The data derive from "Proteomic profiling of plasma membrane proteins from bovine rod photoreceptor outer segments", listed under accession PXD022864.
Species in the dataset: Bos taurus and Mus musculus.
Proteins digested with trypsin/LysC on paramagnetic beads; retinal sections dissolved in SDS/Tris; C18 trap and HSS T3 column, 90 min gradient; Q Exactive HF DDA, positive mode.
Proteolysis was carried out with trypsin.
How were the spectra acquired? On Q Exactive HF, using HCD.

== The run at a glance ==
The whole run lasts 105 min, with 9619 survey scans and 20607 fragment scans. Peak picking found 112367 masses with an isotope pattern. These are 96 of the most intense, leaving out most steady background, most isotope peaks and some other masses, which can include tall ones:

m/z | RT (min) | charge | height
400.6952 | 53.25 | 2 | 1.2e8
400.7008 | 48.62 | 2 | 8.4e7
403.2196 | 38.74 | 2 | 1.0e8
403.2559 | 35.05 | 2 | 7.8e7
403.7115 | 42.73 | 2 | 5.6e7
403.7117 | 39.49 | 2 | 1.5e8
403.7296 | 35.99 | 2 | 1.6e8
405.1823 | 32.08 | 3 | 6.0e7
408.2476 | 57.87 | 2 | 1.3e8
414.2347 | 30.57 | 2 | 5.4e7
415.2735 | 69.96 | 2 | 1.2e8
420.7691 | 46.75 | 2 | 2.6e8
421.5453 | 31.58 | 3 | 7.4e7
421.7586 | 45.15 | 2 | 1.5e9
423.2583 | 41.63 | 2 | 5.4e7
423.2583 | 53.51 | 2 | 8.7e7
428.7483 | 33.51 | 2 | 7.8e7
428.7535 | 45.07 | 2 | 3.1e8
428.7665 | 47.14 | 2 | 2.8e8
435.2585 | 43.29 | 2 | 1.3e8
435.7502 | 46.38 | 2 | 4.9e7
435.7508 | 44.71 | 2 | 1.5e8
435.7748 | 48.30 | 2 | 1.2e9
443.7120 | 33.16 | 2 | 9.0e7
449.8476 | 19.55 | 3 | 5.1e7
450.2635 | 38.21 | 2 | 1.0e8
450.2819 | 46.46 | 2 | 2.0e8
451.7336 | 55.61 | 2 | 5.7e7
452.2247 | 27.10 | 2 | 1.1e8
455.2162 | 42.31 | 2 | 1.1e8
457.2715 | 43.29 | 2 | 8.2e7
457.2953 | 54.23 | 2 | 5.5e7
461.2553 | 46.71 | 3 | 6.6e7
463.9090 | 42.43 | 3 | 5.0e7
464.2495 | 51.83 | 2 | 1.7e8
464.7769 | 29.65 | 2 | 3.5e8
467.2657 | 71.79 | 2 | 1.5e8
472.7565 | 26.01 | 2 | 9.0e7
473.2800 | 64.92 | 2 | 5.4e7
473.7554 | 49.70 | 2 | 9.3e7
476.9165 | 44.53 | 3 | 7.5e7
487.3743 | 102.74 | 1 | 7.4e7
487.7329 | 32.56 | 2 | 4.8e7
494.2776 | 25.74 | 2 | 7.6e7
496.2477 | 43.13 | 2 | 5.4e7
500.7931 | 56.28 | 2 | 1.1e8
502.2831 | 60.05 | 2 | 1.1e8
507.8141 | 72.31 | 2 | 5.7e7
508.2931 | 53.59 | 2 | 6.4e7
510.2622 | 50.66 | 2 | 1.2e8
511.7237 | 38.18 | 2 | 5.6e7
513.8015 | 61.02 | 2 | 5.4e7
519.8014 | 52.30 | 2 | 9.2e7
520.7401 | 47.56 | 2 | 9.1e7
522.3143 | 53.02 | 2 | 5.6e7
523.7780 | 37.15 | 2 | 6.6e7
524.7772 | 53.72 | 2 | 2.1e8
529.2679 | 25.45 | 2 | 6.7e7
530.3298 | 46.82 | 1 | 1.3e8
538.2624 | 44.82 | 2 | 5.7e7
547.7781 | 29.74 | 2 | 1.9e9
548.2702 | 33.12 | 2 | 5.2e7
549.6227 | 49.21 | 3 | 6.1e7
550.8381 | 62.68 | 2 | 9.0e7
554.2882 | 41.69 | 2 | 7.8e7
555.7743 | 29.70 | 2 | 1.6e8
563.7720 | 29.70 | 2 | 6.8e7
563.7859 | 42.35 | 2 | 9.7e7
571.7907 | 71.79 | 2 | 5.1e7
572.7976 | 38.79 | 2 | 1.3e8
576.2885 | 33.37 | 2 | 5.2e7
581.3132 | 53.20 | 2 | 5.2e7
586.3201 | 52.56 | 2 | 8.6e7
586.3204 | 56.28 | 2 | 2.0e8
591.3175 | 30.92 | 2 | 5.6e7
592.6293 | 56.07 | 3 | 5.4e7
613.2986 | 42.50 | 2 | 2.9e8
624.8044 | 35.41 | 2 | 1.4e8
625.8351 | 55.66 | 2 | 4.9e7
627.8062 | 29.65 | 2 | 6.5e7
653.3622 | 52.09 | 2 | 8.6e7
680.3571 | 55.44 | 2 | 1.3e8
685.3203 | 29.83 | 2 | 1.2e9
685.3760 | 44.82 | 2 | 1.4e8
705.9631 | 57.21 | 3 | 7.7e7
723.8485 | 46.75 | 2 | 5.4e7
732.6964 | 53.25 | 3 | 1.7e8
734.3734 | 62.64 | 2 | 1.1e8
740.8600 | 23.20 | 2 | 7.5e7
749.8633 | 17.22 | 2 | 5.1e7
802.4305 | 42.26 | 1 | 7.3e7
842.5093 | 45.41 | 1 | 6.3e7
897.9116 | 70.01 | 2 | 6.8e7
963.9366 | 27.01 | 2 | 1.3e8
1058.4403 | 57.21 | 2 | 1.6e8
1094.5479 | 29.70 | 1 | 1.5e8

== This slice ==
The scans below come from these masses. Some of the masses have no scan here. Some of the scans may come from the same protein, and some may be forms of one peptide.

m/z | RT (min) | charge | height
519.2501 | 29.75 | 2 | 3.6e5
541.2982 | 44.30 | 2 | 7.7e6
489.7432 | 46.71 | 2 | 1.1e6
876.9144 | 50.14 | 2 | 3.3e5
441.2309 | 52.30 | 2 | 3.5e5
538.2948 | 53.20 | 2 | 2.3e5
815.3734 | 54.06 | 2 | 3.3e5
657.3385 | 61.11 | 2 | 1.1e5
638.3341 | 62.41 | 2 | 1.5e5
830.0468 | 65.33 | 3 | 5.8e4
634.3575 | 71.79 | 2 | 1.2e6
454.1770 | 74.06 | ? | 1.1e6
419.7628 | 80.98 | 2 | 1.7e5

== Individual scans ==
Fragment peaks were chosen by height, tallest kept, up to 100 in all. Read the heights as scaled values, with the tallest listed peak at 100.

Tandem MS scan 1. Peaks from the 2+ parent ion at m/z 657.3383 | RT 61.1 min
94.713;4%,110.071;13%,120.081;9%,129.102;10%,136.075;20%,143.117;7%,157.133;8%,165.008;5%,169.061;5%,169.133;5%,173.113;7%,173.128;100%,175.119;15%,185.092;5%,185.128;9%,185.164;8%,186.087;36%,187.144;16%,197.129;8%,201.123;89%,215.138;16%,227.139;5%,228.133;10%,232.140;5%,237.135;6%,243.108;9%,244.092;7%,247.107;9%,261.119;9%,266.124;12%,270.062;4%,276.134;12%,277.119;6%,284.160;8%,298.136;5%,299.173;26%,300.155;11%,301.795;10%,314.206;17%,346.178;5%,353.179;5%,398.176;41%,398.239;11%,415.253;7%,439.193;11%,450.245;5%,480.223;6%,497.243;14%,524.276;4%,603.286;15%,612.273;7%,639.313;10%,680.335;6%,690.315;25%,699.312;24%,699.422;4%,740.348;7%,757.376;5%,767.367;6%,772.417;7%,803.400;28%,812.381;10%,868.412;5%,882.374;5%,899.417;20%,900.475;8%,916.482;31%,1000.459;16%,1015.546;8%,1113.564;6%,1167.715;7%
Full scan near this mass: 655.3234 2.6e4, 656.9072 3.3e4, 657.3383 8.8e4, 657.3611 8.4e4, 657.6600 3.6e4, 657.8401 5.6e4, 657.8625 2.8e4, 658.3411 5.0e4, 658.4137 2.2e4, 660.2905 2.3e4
Candidate: SILTSISDVHQN
Est. probability: 99%
Source protein: Retinal-specific phospholipid-transporting ATPase ABCA4 (Abca4, O35600)
Peaks accounted for:
ion	m/z
immonium H	110.071
a2	173.128
internal-LT-CO	187.144
internal-LT-H2O	197.129
b2	201.123
internal-LT	215.138
internal-VH	237.135
y2-H2O	243.108
y2-NH3	244.092
y2	261.119
internal-HQ	266.124
b3	314.206
y3	398.176
b4	415.253
internal-SDVH	439.193
y4-NH3	480.223
y4	497.243
y5	612.273
y6	699.312
y7	812.381
y8	899.417
b9	916.482
y9	1000.459
y10	1113.564

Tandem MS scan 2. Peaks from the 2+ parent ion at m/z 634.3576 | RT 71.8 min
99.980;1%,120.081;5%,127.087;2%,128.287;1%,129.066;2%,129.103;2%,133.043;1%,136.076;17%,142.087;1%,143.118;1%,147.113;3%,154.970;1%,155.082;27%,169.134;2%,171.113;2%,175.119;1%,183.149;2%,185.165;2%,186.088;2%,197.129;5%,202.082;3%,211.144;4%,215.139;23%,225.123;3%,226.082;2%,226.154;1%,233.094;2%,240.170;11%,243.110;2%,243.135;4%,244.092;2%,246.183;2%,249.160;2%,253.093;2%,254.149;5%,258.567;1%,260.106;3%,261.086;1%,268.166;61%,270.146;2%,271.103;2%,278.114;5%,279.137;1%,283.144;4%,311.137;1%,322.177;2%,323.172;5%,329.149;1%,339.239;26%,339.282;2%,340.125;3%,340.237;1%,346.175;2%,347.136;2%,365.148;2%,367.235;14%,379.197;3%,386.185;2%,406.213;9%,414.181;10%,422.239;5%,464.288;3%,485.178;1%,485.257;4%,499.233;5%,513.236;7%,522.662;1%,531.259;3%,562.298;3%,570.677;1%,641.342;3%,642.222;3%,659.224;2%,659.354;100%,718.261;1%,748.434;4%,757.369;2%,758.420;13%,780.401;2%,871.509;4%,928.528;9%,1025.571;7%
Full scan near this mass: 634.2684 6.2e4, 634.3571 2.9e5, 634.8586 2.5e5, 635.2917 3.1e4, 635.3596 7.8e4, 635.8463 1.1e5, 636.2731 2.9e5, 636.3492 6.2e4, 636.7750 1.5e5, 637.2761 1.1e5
Candidate: ELPGLVPGVC(cam)VK
Est. probability: 99%
Source protein: Retinal-specific phospholipid-transporting ATPase ABCA4 (Abca4, O35600)
Peaks accounted for:
ion	m/z
y1-H2O	129.103
immonium C(cam)	133.043
y1	147.113
a2	215.139
b2-H2O	225.123
b2	243.135
y2	246.183
internal-VPG	254.149
internal-LPG	268.166
b3-H2O	322.177
internal-PGLV	367.235
b4-H2O	379.197
y3	406.213
internal-PGVC(cam)	414.181
internal-PGLVP	464.288
y5	562.298
y6	659.354
y7	758.420
y8	871.509
y9	928.528
y10	1025.571

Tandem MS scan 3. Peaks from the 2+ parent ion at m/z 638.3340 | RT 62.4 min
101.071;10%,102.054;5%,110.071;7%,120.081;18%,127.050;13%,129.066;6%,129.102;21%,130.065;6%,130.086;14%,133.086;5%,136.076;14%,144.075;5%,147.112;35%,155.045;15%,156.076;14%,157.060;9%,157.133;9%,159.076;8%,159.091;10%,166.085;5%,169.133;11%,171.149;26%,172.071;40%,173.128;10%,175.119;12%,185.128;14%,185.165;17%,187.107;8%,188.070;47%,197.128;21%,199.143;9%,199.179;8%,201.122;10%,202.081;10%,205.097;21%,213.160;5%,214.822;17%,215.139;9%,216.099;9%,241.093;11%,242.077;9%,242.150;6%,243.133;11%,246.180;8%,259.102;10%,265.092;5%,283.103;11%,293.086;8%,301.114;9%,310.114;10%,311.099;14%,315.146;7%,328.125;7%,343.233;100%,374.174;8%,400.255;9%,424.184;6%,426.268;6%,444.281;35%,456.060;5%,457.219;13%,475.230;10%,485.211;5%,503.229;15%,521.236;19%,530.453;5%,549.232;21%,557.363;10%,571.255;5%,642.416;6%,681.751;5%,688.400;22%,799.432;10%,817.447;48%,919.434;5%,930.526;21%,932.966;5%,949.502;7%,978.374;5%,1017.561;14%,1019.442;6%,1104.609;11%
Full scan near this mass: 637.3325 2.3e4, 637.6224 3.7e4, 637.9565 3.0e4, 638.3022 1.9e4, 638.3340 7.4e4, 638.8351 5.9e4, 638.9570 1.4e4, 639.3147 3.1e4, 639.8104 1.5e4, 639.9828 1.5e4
Candidate: GNSSLEMLTPVK
Est. probability: 99%
Source protein: Nuclear protein MDM1 (Mdm1, Q9D067)
Peaks accounted for:
ion	m/z
immonium E	102.054
y1-H2O	129.102
y1-NH3	130.086
a2	144.075
y1	147.112
b2-NH3	155.045
b2	172.071
b3-H2O	241.093
b3-NH3	242.077
y2	246.180
b3	259.102
b4-H2O	328.125
y3	343.233
internal-LEM	374.174
y4-H2O	426.268
y4	444.281
y5	557.363
y6	688.400
y7-H2O	799.432
y7	817.447
y8	930.526
y9	1017.561

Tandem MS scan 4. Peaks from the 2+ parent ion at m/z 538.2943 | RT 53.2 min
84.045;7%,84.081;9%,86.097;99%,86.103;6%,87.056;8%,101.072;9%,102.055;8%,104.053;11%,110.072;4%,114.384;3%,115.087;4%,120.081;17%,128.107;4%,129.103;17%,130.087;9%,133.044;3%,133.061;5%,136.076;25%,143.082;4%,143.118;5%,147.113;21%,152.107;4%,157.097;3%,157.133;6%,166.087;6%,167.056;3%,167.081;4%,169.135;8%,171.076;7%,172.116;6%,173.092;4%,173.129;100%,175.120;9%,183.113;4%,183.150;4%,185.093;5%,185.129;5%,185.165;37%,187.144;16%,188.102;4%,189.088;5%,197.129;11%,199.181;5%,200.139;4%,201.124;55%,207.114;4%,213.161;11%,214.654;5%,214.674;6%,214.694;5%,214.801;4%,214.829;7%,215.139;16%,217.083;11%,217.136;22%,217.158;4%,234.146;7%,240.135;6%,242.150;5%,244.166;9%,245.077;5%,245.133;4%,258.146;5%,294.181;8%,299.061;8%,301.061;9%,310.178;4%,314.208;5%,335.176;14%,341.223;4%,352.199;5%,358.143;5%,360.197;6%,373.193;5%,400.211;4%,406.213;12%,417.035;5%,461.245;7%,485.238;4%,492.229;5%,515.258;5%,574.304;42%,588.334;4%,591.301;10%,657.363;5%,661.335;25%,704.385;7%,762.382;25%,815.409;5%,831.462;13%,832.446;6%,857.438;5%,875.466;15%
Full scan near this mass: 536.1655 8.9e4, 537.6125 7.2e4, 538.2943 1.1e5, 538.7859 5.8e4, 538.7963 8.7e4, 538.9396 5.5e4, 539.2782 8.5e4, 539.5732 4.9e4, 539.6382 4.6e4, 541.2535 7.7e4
Candidate: SLLTSPAAGMK
Est. probability: 99%
Source protein: Nuclear protein MDM1 (Mdm1, Q9D067)
Peaks accounted for:
ion	m/z
immonium K-NH3	84.081
immonium L/I	86.097
immonium M	104.053
internal-AA-CO	115.087
y1-H2O	129.103
y1-NH3	130.087
internal-AA	143.082
y1	147.113
internal-SP-CO	157.097
internal-SP-H2O	167.081
internal-TS-H2O	171.076
a2	173.129
b2-H2O	183.113
internal-SP	185.093
internal-LT-CO	187.144
internal-TS	189.088
internal-LT-H2O	197.129
b2	201.124
internal-LT	215.139
internal-PAA	240.135
b3	314.208
y3	335.176
y4	406.213
y6	574.304
y7	661.335
y8	762.382
y9	875.466

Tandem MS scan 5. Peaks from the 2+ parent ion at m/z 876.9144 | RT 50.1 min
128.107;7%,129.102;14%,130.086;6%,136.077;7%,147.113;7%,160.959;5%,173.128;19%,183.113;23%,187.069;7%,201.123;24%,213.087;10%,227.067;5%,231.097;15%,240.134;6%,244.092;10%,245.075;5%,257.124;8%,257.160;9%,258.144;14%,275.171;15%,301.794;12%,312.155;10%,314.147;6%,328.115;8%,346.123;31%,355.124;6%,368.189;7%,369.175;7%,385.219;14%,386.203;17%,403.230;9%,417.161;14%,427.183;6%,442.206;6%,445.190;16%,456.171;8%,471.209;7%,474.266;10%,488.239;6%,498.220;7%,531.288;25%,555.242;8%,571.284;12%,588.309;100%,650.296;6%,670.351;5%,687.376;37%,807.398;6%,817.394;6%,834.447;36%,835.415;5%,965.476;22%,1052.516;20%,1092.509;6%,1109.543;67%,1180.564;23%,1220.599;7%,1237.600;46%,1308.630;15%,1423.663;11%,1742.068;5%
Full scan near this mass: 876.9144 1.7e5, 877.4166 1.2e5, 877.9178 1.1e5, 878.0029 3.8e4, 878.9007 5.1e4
Candidate: VTEDAGAGSMFVGGAQQK
Est. probability: 99%
Source protein: Retinal-specific phospholipid-transporting ATPase ABCA4 (Abca4, O35600)
Peaks accounted for:
ion	m/z
y1-H2O	129.102
y1-NH3	130.086
y1	147.113
a2	173.128
b2-H2O	183.113
internal-DA	187.069
b2	201.123
internal-TE-H2O	213.087
internal-ED-H2O	227.067
internal-TE	231.097
internal-DAG	244.092
internal-ED	245.075
internal-QQ	257.124
y2-H2O	257.160
y2-NH3	258.144
y2	275.171
b3-H2O	312.155
internal-GGAQ	314.147
internal-TED-H2O	328.115
internal-TED	346.123
y3-H2O	385.219
y3-NH3	386.203
y3	403.230
internal-TEDA	417.161
b4-H2O	427.183
b4	445.190
y4	474.266
b5-H2O	498.220
y5	531.288
b6-H2O	555.242
y6-NH3	571.284
y6	588.309
y7-NH3	670.351
y7	687.376
y8	834.447
y9	965.476
y10	1052.516
y11-NH3	1092.509
y11	1109.543
y12	1180.564
y13	1237.600
y14	1308.630
y15	1423.663

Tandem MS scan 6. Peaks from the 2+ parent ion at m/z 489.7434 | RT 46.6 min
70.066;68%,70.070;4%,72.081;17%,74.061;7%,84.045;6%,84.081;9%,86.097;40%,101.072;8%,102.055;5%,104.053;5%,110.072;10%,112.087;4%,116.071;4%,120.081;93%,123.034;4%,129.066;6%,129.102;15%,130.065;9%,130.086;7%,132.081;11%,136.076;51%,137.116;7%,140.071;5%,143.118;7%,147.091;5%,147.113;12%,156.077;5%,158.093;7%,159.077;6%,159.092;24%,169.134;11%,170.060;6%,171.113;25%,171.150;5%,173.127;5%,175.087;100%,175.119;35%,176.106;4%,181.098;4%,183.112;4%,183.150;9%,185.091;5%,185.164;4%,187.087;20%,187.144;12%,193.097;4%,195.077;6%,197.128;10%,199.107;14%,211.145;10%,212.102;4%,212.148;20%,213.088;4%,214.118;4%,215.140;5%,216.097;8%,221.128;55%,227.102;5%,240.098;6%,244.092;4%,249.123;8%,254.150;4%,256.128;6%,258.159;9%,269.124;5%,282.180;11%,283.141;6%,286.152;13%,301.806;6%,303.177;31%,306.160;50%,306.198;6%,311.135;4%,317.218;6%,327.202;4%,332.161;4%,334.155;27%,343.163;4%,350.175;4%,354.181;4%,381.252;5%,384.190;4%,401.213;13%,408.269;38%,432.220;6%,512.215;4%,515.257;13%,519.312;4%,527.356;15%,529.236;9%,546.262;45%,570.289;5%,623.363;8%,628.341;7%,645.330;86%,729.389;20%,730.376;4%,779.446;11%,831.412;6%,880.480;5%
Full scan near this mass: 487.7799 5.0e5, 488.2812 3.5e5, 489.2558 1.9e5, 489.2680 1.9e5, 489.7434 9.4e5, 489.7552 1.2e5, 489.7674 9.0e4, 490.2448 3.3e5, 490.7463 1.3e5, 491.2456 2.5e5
Candidate: FWVNEQR
Est. probability: 99%
Source protein: Retinal-specific phospholipid-transporting ATPase ABCA4 (Abca4, O35600)
Peaks accounted for:
ion	m/z
immonium V	72.081
immonium E-H2O	84.045
immonium Q	101.072
immonium E	102.055
immonium R-NH3	112.087
immonium F	120.081
y1-NH3	158.093
immonium W	159.092
y1	175.119
y2-NH3	286.152
y2	303.177
a2	306.160
b2	334.155
internal-VNE	343.163
y3	432.220
y4-NH3	529.236
y4	546.262
y5	645.330
y6	831.412

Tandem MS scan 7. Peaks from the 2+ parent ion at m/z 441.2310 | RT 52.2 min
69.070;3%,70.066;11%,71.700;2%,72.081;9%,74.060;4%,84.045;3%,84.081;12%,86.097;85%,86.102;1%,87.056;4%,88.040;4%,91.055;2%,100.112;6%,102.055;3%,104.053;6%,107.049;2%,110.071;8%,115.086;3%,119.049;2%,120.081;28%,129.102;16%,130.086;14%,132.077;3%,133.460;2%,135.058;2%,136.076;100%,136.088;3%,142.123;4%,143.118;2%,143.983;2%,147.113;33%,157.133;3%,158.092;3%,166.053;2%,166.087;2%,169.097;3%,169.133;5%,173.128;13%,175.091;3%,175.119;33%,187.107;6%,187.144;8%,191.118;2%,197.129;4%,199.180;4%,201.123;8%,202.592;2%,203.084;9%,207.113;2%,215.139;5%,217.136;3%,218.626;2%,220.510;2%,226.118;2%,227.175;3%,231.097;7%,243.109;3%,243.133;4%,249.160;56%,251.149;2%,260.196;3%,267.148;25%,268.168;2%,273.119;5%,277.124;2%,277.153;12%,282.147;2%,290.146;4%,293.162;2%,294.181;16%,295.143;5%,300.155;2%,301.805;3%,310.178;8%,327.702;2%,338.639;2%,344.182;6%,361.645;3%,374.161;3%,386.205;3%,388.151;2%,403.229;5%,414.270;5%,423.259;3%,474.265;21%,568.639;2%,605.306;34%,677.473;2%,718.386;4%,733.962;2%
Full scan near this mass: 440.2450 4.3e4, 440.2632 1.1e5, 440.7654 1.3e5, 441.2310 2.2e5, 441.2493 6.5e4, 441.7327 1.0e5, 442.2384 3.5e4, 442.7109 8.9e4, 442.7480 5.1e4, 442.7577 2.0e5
Candidate: YLMAIDR
Est. probability: 99%
Source protein: N6-Methyl-AMP deaminase (Mapda, Q80SY6)
Peaks accounted for:
ion	m/z
immonium L/I	86.097
immonium D	88.040
immonium M	104.053
immonium Y	136.076
y1-NH3	158.092
internal-MA-CO	175.091
y1	175.119
internal-MA	203.084
a2	249.160
y2-NH3	273.119
b2	277.153
y2	290.146
internal-AID	300.155
y3-NH3	386.205
y3	403.229
y4	474.265
y5	605.306
y6	718.386

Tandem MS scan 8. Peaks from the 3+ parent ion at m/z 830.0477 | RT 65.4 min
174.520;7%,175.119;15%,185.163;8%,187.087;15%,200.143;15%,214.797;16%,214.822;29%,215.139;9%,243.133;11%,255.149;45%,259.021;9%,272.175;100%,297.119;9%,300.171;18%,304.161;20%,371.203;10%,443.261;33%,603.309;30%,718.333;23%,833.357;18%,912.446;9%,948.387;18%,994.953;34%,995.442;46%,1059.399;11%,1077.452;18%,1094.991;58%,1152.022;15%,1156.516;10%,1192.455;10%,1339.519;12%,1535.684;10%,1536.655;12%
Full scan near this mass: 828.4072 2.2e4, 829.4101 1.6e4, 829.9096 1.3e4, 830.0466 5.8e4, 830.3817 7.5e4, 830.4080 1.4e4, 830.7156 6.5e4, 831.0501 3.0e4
Candidate: WIAEPAREPVFDEDDDVAEER
Est. probability: 99%
Source protein: Retinal-specific phospholipid-transporting ATPase ABCA4 (Abca4, O35600)
Peaks accounted for:
ion	m/z
y1	175.119
a2	272.175
b2	300.171
y2	304.161
b3	371.203
y5	603.309
y6	718.333
y7	833.357
y8	948.387
y17^2	994.953
y9	1077.452
y19^2	1094.991
y10	1192.455
y11	1339.519

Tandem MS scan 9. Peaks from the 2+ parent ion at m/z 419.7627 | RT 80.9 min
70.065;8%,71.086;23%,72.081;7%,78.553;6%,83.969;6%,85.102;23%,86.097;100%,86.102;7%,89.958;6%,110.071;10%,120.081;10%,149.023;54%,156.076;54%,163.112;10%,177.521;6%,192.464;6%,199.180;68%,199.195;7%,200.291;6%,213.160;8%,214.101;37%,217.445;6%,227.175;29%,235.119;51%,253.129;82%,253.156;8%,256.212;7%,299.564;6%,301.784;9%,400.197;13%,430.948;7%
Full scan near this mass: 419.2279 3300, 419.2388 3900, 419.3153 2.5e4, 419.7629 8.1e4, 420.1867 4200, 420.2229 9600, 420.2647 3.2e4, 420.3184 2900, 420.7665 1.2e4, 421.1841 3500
Candidate: LLIVFPH
Est. probability: 90%
Source protein: Retinal-specific phospholipid-transporting ATPase ABCA4 (Abca4, O35600)
Peaks accounted for:
ion	m/z
immonium P	70.065
immonium V	72.081
immonium L/I	86.097
immonium H	110.071
immonium F	120.081
y1	156.076
a2	199.180
internal-IV	213.160
b2	227.175
y2-H2O	235.119
y2	253.129
y3	400.197

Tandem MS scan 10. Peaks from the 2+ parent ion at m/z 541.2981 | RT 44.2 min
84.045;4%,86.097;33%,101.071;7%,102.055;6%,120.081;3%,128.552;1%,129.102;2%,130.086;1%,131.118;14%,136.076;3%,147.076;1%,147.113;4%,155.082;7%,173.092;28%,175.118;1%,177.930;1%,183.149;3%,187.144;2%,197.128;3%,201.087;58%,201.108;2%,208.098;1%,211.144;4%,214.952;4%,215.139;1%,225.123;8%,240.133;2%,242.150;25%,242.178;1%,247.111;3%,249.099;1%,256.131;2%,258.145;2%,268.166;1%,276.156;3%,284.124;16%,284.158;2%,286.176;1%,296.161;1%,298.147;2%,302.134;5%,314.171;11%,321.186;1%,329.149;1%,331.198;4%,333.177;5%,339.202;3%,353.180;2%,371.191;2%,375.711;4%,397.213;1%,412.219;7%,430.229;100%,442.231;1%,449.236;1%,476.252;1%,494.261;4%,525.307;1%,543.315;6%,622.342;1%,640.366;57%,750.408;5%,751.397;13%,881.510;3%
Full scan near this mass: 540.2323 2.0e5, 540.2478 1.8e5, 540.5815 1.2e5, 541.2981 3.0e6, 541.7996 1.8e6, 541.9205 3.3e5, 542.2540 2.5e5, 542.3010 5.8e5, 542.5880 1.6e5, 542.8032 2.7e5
Candidate: AELQPLPGEK
Est. probability: 99%
Source protein: Protein MGARP (Mgarp, Q8VI64)
Peaks accounted for:
ion	m/z
immonium E-H2O	84.045
immonium L/I	86.097
immonium Q	101.071
immonium E	102.055
y1-H2O	129.102
y1-NH3	130.086
y1	147.113
internal-PG	155.082
a2	173.092
internal-PL-CO	183.149
b2	201.087
internal-PL	211.144
internal-LQ	242.150
y2-H2O	258.145
internal-LPG	268.166
y2	276.156
internal-PGE	284.124
a3	286.176
b3-H2O	296.161
b3	314.171
y3	333.177
internal-LQP	339.202
internal-ELQ-H2O	353.180
internal-ELQ	371.191
y7-H2O^2	375.711
y4-H2O	412.219
y4	430.229
b4	442.231
internal-PLPGE	494.261
y5-H2O	525.307
y5	543.315
y6	640.366
y7-H2O	750.408
y7-NH3	751.397
y8	881.510

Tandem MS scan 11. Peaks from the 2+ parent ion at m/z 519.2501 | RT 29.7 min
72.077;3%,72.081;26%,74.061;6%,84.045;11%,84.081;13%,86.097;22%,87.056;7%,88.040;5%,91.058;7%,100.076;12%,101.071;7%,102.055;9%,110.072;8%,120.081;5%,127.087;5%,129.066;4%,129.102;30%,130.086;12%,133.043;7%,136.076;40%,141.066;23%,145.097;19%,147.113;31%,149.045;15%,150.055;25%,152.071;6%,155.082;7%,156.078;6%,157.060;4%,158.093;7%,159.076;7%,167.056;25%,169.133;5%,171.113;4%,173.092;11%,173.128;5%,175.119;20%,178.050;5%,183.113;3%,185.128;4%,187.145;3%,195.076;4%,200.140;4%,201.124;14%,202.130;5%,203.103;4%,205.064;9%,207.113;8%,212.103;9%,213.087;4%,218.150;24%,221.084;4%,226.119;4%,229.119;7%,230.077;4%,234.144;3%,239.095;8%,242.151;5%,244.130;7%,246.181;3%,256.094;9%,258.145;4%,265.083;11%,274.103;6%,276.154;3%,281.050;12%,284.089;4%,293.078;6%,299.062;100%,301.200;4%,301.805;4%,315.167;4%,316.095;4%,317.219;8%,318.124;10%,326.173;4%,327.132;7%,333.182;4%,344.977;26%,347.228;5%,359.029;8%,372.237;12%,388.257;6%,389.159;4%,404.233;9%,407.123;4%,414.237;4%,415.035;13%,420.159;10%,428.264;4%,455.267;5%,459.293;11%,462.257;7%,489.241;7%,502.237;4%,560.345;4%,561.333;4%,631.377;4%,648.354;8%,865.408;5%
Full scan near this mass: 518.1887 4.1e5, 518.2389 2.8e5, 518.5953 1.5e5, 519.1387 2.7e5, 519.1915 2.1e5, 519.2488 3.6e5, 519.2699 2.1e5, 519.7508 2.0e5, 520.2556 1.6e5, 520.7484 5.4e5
Candidate: ATGC(cam)SVDSLK
Est. probability: 99%
Source protein: Cytoplasmic dynein 2 heavy chain 1 (Dync2h1, Q45VK7)
Peaks accounted for:
ion	m/z
immonium V	72.081
immonium T	74.061
immonium K-NH3	84.081
immonium L/I	86.097
immonium D	88.040
y1-H2O	129.102
y1-NH3	130.086
immonium C(cam)	133.043
a2	145.097
y1	147.113
b2-H2O	155.082
b2	173.092
b3-H2O	212.103
y3	347.228
y4	462.257
y6	648.354
y8	865.408

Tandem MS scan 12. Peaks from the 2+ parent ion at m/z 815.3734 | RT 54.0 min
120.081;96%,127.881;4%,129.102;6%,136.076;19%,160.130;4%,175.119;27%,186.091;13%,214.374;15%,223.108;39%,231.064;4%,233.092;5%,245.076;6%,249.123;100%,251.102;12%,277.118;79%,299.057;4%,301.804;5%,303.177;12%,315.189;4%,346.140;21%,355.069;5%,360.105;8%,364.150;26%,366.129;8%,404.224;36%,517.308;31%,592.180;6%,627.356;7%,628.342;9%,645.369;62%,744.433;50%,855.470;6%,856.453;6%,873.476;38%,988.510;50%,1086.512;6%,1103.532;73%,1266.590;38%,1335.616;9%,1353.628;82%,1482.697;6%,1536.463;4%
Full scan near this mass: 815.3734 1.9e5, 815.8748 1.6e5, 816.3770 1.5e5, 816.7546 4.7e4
Candidate: FESYDDEVQLTQR
Est. probability: 99%
Source protein: Retinal-specific phospholipid-transporting ATPase ABCA4 (Abca4, O35600)
Peaks accounted for:
ion	m/z
immonium F	120.081
immonium Y	136.076
y1	175.119
internal-SY-CO	223.108
internal-SY-H2O	233.092
internal-DE	245.076
a2	249.123
internal-SY	251.102
b2	277.118
y2	303.177
b3-H2O	346.140
internal-DDE	360.105
b3	364.150
internal-SYD	366.129
y3	404.224
y4	517.308
y5-H2O	627.356
y5-NH3	628.342
y5	645.369
y6	744.433
y7-H2O	855.470
y7-NH3	856.453
y7	873.476
y8	988.510
y9-NH3	1086.512
y9	1103.532
y10	1266.590
y11-H2O	1335.616
y11	1353.628

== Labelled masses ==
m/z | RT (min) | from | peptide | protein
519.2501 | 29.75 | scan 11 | ATGC(cam)SVDSLK | Dync2h1
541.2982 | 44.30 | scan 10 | AELQPLPGEK | Mgarp
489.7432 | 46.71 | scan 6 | FWVNEQR | Abca4
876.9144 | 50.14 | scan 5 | VTEDAGAGSMFVGGAQQK | Abca4
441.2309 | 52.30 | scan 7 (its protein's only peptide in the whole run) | YLMAIDR | Mapda (rests on one peptide)
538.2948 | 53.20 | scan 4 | SLLTSPAAGMK | Mdm1
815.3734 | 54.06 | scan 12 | FESYDDEVQLTQR | Abca4
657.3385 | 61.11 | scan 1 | SILTSISDVHQN | Abca4
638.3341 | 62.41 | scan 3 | GNSSLEMLTPVK | Mdm1
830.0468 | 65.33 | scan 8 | WIAEPAREPVFDEDDDVAEER | Abca4
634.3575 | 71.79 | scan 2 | ELPGLVPGVC(cam)VK | Abca4
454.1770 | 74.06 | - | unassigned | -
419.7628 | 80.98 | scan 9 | LLIVFPH | Abca4

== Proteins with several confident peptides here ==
- Scans 1, 2, 5, 6, 8, 9 and 12: 7 peptides of Retinal-specific phospholipid-transporting ATPase ABCA4 (Abca4, O35600). These scans cover residues 525-537, 921-932, 1276-1293, 1549-1555, 1831-1837, 1904-1924 and 2001-2012 of its 2310 residues.
- Scans 3 and 4: 2 peptides of Nuclear protein MDM1 (Mdm1, Q9D067). These scans cover residues 259-270 and 577-587 of its 708 residues.